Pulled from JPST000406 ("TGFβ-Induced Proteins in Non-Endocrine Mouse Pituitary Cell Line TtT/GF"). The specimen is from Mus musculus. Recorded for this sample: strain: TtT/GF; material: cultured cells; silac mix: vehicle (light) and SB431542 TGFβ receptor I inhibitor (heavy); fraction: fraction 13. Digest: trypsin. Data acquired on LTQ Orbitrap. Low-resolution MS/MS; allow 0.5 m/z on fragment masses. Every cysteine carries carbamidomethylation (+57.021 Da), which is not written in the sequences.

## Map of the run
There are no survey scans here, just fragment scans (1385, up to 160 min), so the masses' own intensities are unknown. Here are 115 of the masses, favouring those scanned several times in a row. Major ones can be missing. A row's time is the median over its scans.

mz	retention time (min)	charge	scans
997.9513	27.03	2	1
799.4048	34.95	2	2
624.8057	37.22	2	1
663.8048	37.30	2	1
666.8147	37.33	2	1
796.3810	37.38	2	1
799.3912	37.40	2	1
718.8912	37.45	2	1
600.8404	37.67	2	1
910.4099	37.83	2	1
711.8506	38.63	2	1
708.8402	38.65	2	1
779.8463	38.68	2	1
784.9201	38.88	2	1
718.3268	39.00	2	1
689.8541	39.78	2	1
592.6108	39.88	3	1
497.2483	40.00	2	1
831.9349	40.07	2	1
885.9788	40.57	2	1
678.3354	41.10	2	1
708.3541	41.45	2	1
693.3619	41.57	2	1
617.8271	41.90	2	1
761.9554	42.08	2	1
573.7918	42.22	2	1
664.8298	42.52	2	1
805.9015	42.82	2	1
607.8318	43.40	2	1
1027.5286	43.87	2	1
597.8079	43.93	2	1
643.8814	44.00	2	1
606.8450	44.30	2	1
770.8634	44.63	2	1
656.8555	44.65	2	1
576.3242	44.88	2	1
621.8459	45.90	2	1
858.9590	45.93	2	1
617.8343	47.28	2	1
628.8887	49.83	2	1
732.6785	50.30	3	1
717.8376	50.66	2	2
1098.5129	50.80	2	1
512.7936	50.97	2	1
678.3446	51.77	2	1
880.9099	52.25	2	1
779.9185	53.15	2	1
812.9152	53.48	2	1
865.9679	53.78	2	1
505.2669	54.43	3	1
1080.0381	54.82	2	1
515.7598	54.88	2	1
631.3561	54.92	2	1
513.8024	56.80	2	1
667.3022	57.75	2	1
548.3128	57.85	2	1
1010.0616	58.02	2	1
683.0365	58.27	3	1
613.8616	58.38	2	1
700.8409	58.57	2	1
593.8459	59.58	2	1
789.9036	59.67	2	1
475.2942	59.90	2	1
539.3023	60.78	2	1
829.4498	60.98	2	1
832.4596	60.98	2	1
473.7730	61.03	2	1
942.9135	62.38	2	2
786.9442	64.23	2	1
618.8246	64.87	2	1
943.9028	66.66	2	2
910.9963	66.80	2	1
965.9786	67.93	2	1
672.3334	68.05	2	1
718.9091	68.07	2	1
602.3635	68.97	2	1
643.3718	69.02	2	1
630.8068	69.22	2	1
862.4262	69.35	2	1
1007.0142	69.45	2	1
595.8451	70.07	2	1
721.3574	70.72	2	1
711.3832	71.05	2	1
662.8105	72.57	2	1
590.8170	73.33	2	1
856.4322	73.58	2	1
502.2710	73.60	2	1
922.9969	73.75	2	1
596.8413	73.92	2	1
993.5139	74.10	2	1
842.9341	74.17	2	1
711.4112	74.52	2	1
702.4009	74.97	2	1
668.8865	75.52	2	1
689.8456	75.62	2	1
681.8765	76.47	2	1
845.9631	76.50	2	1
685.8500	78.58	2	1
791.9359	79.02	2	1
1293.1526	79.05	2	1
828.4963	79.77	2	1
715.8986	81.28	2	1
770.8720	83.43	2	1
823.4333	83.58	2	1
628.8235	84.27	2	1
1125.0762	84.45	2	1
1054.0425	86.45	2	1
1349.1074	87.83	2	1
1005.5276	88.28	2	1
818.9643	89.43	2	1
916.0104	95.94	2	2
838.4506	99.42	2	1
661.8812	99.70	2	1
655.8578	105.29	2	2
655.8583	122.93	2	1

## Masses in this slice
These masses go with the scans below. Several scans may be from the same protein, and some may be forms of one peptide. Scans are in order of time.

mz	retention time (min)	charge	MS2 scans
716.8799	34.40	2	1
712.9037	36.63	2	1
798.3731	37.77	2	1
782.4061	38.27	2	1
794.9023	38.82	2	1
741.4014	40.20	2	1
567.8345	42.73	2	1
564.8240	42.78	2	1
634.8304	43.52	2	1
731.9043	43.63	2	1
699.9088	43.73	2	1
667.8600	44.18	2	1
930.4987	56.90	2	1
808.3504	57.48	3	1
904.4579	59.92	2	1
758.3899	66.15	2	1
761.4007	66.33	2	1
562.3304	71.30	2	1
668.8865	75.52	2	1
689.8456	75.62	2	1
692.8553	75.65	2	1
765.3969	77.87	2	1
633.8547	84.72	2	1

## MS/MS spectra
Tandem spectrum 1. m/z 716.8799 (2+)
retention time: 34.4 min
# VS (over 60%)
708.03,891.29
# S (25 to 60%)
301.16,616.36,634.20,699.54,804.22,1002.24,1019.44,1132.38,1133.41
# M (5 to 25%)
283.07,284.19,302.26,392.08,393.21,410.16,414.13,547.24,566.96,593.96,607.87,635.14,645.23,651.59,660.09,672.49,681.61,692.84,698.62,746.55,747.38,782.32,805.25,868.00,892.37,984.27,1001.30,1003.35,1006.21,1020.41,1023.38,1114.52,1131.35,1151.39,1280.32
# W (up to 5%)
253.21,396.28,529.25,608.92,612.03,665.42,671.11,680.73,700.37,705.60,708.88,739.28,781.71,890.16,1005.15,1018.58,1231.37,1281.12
Match: NSVLQSGLSHQEK[Label:13C(6)] (99%)
From: AMP deaminase 3 (Ampd3, O08739)
Assigned peaks:
ion	m/z
b3-H2O	283.07
b3	301.16
y3-H2O	392.08
y3-NH3	393.21
b4-H2O	396.28
y3	410.16
b4	414.13
y4-H2O	529.25
y4	547.24
y10^2	566.96
b6-NH3	612.03
y11^2	616.36
y5	634.20
y5 M+1	635.14
y12^2	660.09
p-H2O^2	708.03
y6	747.38
b8-NH3	782.32
y7	804.22
y7 M+1	805.25
y8	891.29
y8 M+1	892.37
y9-H2O	1001.30
y9	1019.44
y9 M+1	1020.41
b10	1023.38
y10-H2O	1114.52
y10	1132.38
b11	1151.39
b12	1280.32
b12 M+1	1281.12

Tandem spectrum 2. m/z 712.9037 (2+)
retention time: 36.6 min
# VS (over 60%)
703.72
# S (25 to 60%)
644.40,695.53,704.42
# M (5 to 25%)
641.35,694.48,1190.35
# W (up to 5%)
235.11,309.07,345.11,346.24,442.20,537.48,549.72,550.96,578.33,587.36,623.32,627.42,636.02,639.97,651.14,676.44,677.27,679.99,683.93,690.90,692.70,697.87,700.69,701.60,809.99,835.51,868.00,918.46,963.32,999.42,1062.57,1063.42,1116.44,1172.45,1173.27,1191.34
Match: HPQVQEAQVVGVK[Label:13C(6)] (99%)
From: Medium-chain acyl-CoA ligase ACSF2, mitochondrial (Acsf2, Q8VCW8)
Assigned peaks:
ion	m/z
y3	309.07
b3-H2O	345.11
y12^2	644.40
p-H2O^2	703.72
y9	963.32
y10	1062.57
y10 M+1	1063.42
y11	1190.35
y11 M+1	1191.34

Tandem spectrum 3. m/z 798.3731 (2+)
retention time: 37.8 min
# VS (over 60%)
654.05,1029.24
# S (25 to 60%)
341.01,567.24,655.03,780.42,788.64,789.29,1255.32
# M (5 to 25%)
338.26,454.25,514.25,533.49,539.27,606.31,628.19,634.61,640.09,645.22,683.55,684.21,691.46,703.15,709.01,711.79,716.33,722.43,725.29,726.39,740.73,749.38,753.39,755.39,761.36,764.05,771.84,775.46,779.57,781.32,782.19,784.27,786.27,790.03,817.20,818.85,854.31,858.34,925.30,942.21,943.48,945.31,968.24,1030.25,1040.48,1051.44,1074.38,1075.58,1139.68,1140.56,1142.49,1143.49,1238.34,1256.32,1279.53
Match: TQSHISQWTADCR[Label:13C(6)] (99%)
From: CBP80/20-dependent translation initiation factor (Ctif, Q6PEE2)
Assigned peaks:
ion	m/z
y2	341.01
b5	567.24
y5	628.19
y10^2	640.09
b6	654.05
b6 M+1	655.03
y11^2	683.55
b7-H2O	764.05
b7	782.19
p-H2O^2	789.29
y7	942.21
b8	968.24
y8	1029.24
y8 M+1	1030.25
b9-H2O	1051.44
y9	1142.49
b11-NH3	1238.34
b11	1255.32
b11 M+1	1256.32
y10	1279.53

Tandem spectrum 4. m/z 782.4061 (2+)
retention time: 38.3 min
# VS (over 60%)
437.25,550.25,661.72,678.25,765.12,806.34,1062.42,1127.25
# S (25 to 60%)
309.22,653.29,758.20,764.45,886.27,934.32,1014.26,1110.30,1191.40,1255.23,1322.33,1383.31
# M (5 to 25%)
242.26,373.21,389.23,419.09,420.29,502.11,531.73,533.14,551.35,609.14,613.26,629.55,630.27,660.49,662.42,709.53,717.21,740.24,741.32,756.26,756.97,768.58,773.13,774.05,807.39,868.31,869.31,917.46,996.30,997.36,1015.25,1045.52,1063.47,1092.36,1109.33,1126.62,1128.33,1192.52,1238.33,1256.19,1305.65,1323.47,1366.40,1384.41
Match: LQMEQQQQLQQR[Label:13C(6)] (99%)
From: Mitochondrial import receptor subunit TOM22 homolog (Tomm22, Q9CPQ3)
Assigned peaks:
ion	m/z
b2	242.26
y2	309.22
b3	373.21
y3-H2O	419.09
y3	437.25
b4	502.11
y8^2	531.73
y4-NH3	533.14
y4	550.25
y4 M+1	551.35
b5-NH3	613.26
b5	630.27
y10^2	661.72
y5	678.25
b6-H2O	740.24
b6-NH3	741.32
b6	758.20
p-H2O^2	773.13
y6	806.34
y6 M+1	807.39
b7-H2O	868.31
b7-NH3	869.31
b7	886.27
y7	934.32
b8-H2O	996.30
b8-NH3	997.36
b8	1014.26
b8 M+1	1015.25
y8	1062.42
y8 M+1	1063.47
b9-H2O	1109.33
b9-NH3	1110.30
b9	1127.25
b9 M+1	1128.33
y9	1191.40
y9 M+1	1192.52
b10-NH3	1238.33
b10	1255.23
b10 M+1	1256.19
y10	1322.33
y10 M+1	1323.47
b11-NH3	1366.40
b11	1383.31
b11 M+1	1384.41

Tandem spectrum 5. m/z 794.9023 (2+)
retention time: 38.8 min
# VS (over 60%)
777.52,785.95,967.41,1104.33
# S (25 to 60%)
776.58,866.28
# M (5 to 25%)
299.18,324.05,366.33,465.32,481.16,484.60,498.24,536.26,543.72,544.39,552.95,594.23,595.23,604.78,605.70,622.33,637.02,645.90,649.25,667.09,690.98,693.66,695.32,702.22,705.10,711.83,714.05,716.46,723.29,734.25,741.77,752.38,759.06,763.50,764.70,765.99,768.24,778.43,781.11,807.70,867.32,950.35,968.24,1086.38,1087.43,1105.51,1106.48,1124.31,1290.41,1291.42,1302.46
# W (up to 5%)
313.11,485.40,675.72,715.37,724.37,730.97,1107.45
Match: NALWHTGNTEGQVR[Label:13C(6)] (99%)
From: Thrombospondin-2 (Thbs2, Q03350)
Assigned peaks:
ion	m/z
b3	299.18
y4	465.32
y10-H2O^2	543.72
y10^2	552.95
y5	594.23
b5	622.33
y11^2	645.90
y12^2	702.22
b6-H2O	705.10
b6	723.29
b6 M+1	724.37
p-H2O^2	785.95
y8	866.28
y8 M+1	867.32
y9-NH3	950.35
y9	967.41
y9 M+1	968.24
y10-H2O	1086.38
y10	1104.33
y10 M+1	1105.51
b10	1124.31
y11	1290.41

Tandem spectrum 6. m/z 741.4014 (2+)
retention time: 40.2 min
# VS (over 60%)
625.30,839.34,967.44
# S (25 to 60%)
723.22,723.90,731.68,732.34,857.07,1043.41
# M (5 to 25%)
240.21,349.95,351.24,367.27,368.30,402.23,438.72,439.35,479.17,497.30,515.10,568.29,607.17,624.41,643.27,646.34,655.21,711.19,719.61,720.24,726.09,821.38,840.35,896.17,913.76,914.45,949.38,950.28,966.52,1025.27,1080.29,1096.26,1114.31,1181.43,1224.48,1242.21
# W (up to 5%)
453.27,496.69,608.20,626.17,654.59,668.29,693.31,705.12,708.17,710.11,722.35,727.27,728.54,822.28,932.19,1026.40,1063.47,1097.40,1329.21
Match: ATQTLQTLGEAQSK[Label:13C(6)] (99%)
From: Myb-binding protein 1A (Mybbp1a, Q7TPV4)
Assigned peaks:
ion	m/z
y2	240.21
y3-H2O	349.95
y3	368.30
b4	402.23
y4	439.35
b5-H2O	497.30
b5	515.10
y5	568.29
y6-H2O	607.17
y6	625.30
b6	643.27
y12-H2O^2	646.34
y12^2	655.21
y7-H2O	720.24
p-H2O^2	732.34
y8-H2O	821.38
y8	839.34
b8	857.07
b9	914.45
y9-H2O	949.38
y9	967.44
b10-H2O	1025.27
b10	1043.41
y10-NH3	1063.47
y10	1080.29
b11	1114.31
y11	1181.43
b12-H2O	1224.48

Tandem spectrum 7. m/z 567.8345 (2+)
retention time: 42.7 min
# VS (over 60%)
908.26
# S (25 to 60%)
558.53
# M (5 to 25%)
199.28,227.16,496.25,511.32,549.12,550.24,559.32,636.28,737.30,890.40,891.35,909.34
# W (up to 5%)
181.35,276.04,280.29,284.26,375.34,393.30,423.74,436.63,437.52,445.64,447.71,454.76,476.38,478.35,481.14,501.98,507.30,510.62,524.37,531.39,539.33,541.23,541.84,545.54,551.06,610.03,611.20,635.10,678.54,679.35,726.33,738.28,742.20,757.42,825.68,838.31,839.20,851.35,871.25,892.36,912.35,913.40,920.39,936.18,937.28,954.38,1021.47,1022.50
Match: IIGNTENLVR[Label:13C(6)] (99%)
From: Phosphoserine aminotransferase (Psat1, Q99K85)
Assigned peaks:
ion	m/z
a2	199.28
b2	227.16
y2	280.29
y3	393.30
y4	507.30
y9^2	511.32
p-H2O^2	558.53
y5	636.28
y6	737.30
y6 M+1	738.28
b8-NH3	838.31
b8-NH3 M+1	839.20
y7	851.35
y8-H2O	890.40
y8-NH3	891.35
y8-NH3 M+1	892.36
y8	908.26
y8 M+1	909.34
b9	954.38

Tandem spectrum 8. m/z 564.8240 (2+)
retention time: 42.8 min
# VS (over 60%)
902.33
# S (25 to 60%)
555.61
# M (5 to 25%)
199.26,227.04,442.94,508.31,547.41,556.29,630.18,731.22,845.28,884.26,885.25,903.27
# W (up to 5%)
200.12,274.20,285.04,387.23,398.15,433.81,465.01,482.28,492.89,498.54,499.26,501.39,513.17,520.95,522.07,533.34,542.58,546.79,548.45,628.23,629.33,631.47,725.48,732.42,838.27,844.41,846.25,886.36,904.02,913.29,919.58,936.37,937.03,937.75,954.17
Compared with scan 7, this peptide measures about 6.02 Da lighter. Shared peaks include scan 7's b2 and b9. Moved by the same mass: scan 7's y2 to 274.20, y4 to 501.39, y5 to 630.18, y6 to 731.22, y7 to 845.28.
Match: IIGNTENLVR (99%)
From: Phosphoserine aminotransferase (Psat1, Q99K85)
Assigned peaks:
ion	m/z
b2	227.04
y2	274.20
b5	499.26
y4	501.39
y9^2	508.31
p-H2O^2	555.61
y5	630.18
y6	731.22
y7	845.28
y7 M+1	846.25
y8-H2O	884.26
y8-NH3	885.25
y8-NH3 M+1	886.36
y8	902.33
y8 M+1	903.27
b9-H2O	936.37
b9	954.17

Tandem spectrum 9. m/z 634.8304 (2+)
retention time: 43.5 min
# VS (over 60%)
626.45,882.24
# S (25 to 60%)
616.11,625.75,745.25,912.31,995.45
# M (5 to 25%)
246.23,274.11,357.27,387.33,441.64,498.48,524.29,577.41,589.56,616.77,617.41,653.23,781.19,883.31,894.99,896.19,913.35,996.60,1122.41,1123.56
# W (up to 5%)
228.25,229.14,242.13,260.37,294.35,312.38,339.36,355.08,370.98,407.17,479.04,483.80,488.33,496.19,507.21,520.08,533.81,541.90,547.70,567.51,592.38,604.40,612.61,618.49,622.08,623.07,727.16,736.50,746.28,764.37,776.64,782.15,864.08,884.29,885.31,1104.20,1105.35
Match: CLIHEGAMPIK (99%)
From: Basement membrane-specific heparan sulfate proteoglycan core protein (Hspg2, Q05793)
Assigned peaks:
ion	m/z
y2-H2O	242.13
a2	246.23
b2	274.11
y3	357.27
b3	387.33
y8^2	441.64
y4	488.33
a4	496.19
y9^2	498.48
b4	524.29
y6	616.11
p-H2O^2	625.75
b5	653.23
y7	745.25
y7 M+1	746.28
b7	781.19
b7 M+1	782.15
y8	882.24
y8 M+1	883.31
b8	912.31
b8 M+1	913.35
y9	995.45
y9 M+1	996.60
b10	1122.41
b10 M+1	1123.56

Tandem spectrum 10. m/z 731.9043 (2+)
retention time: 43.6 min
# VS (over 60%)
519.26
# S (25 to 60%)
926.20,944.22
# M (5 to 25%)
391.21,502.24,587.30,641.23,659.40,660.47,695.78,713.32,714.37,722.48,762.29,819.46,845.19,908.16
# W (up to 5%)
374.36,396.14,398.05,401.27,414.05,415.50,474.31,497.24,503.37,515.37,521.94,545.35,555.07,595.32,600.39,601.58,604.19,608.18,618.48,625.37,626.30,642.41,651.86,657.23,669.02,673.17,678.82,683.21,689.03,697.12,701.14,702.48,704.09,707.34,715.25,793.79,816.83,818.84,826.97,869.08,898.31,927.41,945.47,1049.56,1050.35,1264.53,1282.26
Match: AIASATEGGSVPQIR[Label:13C(6)] (99%)
From: Apoptosis-inducing factor 1, mitochondrial (Aifm1, Q9Z0X1)
Assigned peaks:
ion	m/z
b5-H2O	396.14
b5	414.05
b6-H2O	497.24
y4-NH3	502.24
y4	519.26
y12^2	604.19
y5	618.48
b7-H2O	626.30
b8-H2O	683.21
b8	701.14
y7	762.29
y8	819.46
b10	845.19
b11-H2O	926.20
b11	944.22
y10	1049.56

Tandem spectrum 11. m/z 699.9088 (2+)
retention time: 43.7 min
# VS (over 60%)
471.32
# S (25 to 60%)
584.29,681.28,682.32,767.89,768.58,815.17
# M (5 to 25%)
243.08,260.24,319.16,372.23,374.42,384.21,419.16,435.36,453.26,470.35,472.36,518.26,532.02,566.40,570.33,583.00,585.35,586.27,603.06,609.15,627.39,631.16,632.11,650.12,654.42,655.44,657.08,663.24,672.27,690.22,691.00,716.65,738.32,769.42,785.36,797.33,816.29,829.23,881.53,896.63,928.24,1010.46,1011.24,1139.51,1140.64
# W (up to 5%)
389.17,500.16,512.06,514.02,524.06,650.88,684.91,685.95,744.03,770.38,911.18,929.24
Match: VCEEIAIIPSK[Label:13C(6)]K[Label:13C(6)] (99%)
From: Small ribosomal subunit protein eS17 (Rps17, P63276)
Assigned peaks:
ion	m/z
b2	260.24
b3	389.17
y4-H2O	453.26
y4	471.32
y4 M+1	472.36
b4-H2O	500.16
b4	518.26
y5-H2O	566.40
y10^2	570.33
y5	584.29
y5 M+1	585.35
a5	603.06
b5	631.16
b5 M+1	632.11
y7	768.58
y7 M+1	769.42
b7-H2O	797.33
b7	815.17
b7 M+1	816.29
y8	881.53
b8	928.24
b8 M+1	929.24
y9	1010.46
y10	1139.51
y10 M+1	1140.64

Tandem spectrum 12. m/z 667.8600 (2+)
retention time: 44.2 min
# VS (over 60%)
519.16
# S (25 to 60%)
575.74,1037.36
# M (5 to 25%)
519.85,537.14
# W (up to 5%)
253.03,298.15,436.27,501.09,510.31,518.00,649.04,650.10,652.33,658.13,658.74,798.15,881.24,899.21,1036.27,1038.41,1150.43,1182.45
Match: AILPCQDTPSVK[Label:13C(6)] (99%)
From: Leukotriene A-4 hydrolase (Lta4h, P24527)
Assigned peaks:
ion	m/z
b3	298.15
y4	436.27
y9^2	519.16
y10^2	575.74
b8-H2O	881.24
b8	899.21
y9	1037.36
y9 M+1	1038.41
y10	1150.43
b11	1182.45

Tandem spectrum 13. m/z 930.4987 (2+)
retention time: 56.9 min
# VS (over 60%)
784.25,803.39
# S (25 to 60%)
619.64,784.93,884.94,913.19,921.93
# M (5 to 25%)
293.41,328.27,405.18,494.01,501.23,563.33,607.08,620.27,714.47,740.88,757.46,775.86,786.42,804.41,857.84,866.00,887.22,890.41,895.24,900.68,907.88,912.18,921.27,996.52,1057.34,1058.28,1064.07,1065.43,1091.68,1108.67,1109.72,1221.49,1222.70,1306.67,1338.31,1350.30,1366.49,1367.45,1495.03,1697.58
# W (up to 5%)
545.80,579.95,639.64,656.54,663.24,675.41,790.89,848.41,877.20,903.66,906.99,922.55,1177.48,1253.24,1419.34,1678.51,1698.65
Match: YESLELCR[Label:13C(6)]PVLQQGR[Label:13C(6)] (99%)
From: Clathrin heavy chain 1 (Cltc, Q68FD5)
Assigned peaks:
ion	m/z
y4	494.01
y9^2	563.33
y5	607.08
y10^2	619.64
y12^2	740.88
y13^2	784.25
y7	803.39
y7 M+1	804.41
b7-H2O	877.20
b7	895.24
p-H2O^2	921.27
b8	1057.34
b8 M+1	1058.28
y10-NH3	1221.49
b10	1253.24
b11	1366.49
y11	1367.45

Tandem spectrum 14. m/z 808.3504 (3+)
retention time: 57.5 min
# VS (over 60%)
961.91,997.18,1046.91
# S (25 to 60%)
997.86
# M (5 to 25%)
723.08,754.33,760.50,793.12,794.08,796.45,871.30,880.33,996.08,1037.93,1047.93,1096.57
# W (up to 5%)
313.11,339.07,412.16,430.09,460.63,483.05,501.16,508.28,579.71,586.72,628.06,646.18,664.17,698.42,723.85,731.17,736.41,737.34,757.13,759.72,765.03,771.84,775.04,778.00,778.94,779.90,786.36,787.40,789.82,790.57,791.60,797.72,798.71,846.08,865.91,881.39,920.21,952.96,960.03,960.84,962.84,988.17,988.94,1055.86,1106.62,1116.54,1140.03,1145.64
Match: GSSVVAYEGQSWHDYCFHCK[Label:13C(6)] (99%)
From: Four and a half LIM domains protein 1 (Fhl1, P97447)
Assigned peaks:
ion	m/z
b5-H2O	412.16
b6	501.16
y18-H2O^3	754.33
y18^3	760.50
y11^2	787.40
y13^2	880.33
y14^2	961.91
y15^2	997.18
y16^2	1046.91
b18^2	1055.86
y17^2	1096.57
y18^2	1140.03

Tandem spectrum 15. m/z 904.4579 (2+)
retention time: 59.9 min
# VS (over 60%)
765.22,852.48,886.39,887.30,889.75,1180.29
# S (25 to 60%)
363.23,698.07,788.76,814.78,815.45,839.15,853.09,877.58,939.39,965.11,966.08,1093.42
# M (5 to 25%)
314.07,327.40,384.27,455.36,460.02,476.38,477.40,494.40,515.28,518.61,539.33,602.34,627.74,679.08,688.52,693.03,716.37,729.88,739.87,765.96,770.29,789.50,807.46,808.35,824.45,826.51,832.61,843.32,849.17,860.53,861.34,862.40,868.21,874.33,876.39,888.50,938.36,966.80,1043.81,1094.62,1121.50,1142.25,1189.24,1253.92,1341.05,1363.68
Match: EALNSLSQLSYSTSSSK[Label:13C(6)] (99%)
From: Ankycorbin (Rai14, Q9EP71)
Assigned peaks:
ion	m/z
b3	314.07
y5 or b5	515.28
y6	602.34
b7-NH3	698.07
y7	765.22
b8	843.32
y8	852.48
b9-H2O	938.36
b9-NH3	939.39
y10	1093.42
y11	1180.29

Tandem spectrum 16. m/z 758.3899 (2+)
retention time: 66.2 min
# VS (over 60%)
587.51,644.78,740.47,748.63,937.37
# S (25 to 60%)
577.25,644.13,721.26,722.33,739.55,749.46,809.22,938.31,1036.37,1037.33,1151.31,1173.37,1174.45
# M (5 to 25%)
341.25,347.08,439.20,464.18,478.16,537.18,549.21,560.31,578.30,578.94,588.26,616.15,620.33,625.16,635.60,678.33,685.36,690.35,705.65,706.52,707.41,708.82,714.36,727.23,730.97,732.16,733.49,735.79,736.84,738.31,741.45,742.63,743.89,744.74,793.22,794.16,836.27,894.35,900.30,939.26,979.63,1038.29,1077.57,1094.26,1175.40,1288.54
Match: NLHGDGIALWYTR (99%)
From: Vesicular integral-membrane protein VIP36 (Lman2, Q9DBH5)
Assigned peaks:
ion	m/z
b3-H2O	347.08
y3	439.20
b5	537.18
y4	625.16
y11^2	644.78
b7-NH3	690.35
b7	707.41
y5	738.31
y6	809.22
y8	979.63
b10	1077.57
y9	1094.26
y10	1151.31
y11	1288.54

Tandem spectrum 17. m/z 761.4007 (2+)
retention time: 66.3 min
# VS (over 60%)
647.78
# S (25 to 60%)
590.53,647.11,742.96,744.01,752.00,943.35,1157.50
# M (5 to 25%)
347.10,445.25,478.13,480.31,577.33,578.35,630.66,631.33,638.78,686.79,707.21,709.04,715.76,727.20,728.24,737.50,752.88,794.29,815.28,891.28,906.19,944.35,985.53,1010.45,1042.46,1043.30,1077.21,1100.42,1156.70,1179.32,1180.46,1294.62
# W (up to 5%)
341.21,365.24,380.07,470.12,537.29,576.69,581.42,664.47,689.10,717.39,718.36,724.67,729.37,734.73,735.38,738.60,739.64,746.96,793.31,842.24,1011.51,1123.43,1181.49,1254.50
Against scan 16, the neutral mass is about 6.02 Da heavier. Shared peaks include that scan's b5, b7 and b10. Shifted by that mass: that scan's y3 to 445.25, y4 to 631.33, y5 to 744.01, y6 to 815.28, y8 to 985.53.
Match: NLHGDGIALWYTR[Label:13C(6)] (99%)
From: Vesicular integral-membrane protein VIP36 (Lman2, Q9DBH5)
Assigned peaks:
ion	m/z
b3-H2O	347.10
b3	365.24
y3	445.25
b5	537.29
y4	631.33
y11-H2O^2	638.78
y11^2	647.78
b7-H2O	689.10
b7	707.21
y5-NH3	727.20
y5	744.01
p-H2O^2	752.00
y6	815.28
b9	891.28
y8	985.53
b10	1077.21
y9	1100.42
y10	1157.50
y11	1294.62

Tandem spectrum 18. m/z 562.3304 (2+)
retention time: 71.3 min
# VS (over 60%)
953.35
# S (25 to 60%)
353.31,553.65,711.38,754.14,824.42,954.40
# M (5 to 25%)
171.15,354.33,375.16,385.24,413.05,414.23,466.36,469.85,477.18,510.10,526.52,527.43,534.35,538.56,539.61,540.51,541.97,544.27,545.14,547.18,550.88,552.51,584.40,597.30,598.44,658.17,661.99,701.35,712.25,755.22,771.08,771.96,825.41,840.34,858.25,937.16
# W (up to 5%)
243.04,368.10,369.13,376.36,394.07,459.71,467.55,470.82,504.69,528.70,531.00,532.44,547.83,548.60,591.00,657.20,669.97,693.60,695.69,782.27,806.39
Match: AVELNMISLK[Label:13C(6)] (99%)
From: Phosphoserine aminotransferase (Psat1, Q99K85)
Assigned peaks:
ion	m/z
b2	171.15
y3	353.31
y3 M+1	354.33
a4	385.24
b4	413.05
y4	466.36
y4 M+1	467.55
y8^2	477.18
b5-NH3	510.10
p-H2O^2	553.65
y5	597.30
y5 M+1	598.44
b6	658.17
y6	711.38
y6 M+1	712.25
y7-H2O	806.39
y7	824.42
y7 M+1	825.41
b8-H2O	840.34
b8	858.25
y8	953.35
y8 M+1	954.40

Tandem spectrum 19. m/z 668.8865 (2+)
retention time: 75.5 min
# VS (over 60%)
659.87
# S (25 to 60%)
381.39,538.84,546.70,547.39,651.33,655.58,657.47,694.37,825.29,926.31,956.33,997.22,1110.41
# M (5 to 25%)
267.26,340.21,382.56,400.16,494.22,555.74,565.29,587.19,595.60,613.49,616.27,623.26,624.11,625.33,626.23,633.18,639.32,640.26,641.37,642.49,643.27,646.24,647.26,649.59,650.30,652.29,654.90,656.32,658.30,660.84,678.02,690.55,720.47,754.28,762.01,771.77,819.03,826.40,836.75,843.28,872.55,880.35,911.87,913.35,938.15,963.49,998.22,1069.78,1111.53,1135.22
Match: LLLATMEALNGGK[Label:13C(6)] (99%)
From: Aldehyde dehydrogenase 1A1 (Aldh1a1, P24549)
Assigned peaks:
ion	m/z
b3	340.21
y5 or b5-H2O	494.22
y11-H2O^2	546.70
y11^2	555.74
y6	565.29
p-H2O^2	659.87
y7	694.37
b7-H2O	754.28
y8	825.29
y8 M+1	826.40
b8	843.28
y9	926.31
b9	956.33
y10	997.22
y10 M+1	998.22
y11	1110.41
y11 M+1	1111.53

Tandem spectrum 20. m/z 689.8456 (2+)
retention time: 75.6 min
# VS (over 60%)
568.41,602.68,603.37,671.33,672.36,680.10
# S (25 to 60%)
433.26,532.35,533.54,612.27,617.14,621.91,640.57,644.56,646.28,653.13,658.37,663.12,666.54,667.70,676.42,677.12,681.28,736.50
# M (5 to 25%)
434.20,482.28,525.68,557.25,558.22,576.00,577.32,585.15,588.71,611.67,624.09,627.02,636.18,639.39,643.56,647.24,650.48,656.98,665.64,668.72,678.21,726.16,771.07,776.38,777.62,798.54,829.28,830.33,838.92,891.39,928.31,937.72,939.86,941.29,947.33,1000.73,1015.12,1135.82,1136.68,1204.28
Match: VGSPFDLMVSGNR (99%)
From: CD109 antigen (Cd109, Q8R422)
Assigned peaks:
ion	m/z
y4	433.26
y4 M+1	434.20
y5	532.35
y10^2	568.41
b6	603.37
y12^2	640.57
y6	663.12
y7	776.38
y8	891.39

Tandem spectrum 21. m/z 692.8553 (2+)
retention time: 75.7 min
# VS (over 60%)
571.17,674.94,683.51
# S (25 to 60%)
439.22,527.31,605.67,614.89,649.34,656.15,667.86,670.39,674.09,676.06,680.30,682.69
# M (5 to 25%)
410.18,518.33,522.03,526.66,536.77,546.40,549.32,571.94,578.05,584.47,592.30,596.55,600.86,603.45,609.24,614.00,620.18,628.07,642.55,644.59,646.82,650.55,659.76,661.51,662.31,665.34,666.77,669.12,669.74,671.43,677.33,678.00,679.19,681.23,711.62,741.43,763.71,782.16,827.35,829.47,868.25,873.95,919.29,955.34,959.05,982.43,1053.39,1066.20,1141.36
Match: no peptide assigned

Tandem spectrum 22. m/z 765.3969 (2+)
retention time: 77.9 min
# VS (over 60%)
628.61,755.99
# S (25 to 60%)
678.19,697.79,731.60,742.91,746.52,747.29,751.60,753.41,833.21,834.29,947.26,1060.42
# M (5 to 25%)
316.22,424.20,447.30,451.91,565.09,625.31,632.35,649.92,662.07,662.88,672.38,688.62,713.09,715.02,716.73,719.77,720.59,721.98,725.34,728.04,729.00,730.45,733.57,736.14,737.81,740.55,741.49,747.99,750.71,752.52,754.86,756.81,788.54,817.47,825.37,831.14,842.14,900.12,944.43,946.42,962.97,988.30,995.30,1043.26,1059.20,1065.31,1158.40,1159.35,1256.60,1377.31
Match: LGEDAPNSSVLNSVK (90%)
From: Iodothyronine deiodinase (Dio2, Q9QXV5)
Assigned peaks:
ion	m/z
y4	447.30
b6-H2O	565.09
y7	746.52
p-H2O^2	755.99
y8	833.21
y9	947.26
b11-H2O	1065.31

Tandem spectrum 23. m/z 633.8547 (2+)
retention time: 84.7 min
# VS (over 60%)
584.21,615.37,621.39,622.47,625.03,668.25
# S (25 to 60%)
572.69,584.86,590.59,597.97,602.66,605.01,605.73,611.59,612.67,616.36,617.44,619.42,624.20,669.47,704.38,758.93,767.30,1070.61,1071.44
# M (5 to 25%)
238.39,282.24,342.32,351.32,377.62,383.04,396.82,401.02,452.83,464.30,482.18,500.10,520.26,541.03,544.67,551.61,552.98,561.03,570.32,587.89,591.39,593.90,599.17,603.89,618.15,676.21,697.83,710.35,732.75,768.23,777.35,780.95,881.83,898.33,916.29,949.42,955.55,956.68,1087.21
Match: VPDGMVGFIIGR[Label:13C(6)] (99%)
From: Far upstream element-binding protein 1 (Fubp1, Q91WJ8)
Assigned peaks:
ion	m/z
y3	351.32
y4	464.30
b5-H2O	482.18
b5	500.10
y11^2	584.21
y5	611.59
p-H2O^2	625.03
y6	668.25
y7	767.30
y7 M+1	768.23
y8 or b9-H2O	898.33
b9	916.29
y9	955.55
y10	1070.61

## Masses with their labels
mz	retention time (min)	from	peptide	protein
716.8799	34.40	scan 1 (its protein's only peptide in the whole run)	NSVLQSGLSHQEK[Label:13C(6)]	Ampd3 (rests on one peptide)
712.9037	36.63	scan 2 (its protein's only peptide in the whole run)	HPQVQEAQVVGVK[Label:13C(6)]	Acsf2 (rests on one peptide)
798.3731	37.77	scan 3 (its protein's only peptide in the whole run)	TQSHISQWTADCR[Label:13C(6)]	Ctif (rests on one peptide)
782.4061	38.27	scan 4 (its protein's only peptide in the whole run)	LQMEQQQQLQQR[Label:13C(6)]	Tomm22 (rests on one peptide)
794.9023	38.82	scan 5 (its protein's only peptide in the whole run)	NALWHTGNTEGQVR[Label:13C(6)]	Thbs2 (rests on one peptide)
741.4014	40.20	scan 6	ATQTLQTLGEAQSK[Label:13C(6)]	Mybbp1a
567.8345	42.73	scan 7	IIGNTENLVR[Label:13C(6)]	Psat1
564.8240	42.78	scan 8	IIGNTENLVR	Psat1
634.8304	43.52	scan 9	CLIHEGAMPIK	Hspg2
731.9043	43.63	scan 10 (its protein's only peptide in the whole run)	AIASATEGGSVPQIR[Label:13C(6)]	Aifm1 (rests on one peptide)
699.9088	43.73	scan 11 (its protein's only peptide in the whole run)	VCEEIAIIPSK[Label:13C(6)]K[Label:13C(6)]	Rps17 (rests on one peptide)
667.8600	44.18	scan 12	AILPCQDTPSVK[Label:13C(6)]	Lta4h
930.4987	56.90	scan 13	YESLELCR[Label:13C(6)]PVLQQGR[Label:13C(6)]	Cltc
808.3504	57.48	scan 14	GSSVVAYEGQSWHDYCFHCK[Label:13C(6)]	Fhl1
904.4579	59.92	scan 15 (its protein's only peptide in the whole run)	EALNSLSQLSYSTSSSK[Label:13C(6)]	Rai14 (rests on one peptide)
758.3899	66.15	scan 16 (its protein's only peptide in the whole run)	NLHGDGIALWYTR	Lman2 (rests on one peptide)
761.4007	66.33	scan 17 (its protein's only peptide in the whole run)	NLHGDGIALWYTR[Label:13C(6)]	Lman2 (rests on one peptide)
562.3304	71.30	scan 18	AVELNMISLK[Label:13C(6)]	Psat1
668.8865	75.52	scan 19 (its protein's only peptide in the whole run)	LLLATMEALNGGK[Label:13C(6)]	Aldh1a1 (rests on one peptide)
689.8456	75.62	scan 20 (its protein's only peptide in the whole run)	VGSPFDLMVSGNR	Cd109 (rests on one peptide)
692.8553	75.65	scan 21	unlabelled	-
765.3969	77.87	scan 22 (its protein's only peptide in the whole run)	LGEDAPNSSVLNSVK	Dio2 (rests on one peptide)
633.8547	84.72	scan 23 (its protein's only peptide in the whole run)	VPDGMVGFIIGR[Label:13C(6)]	Fubp1 (rests on one peptide)

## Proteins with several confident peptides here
- Scans 7, 8 and 18: 2 peptides of Phosphoserine aminotransferase (Psat1, Q99K85). These scans cover residues 52-61 and 324-333 of its 370 residues.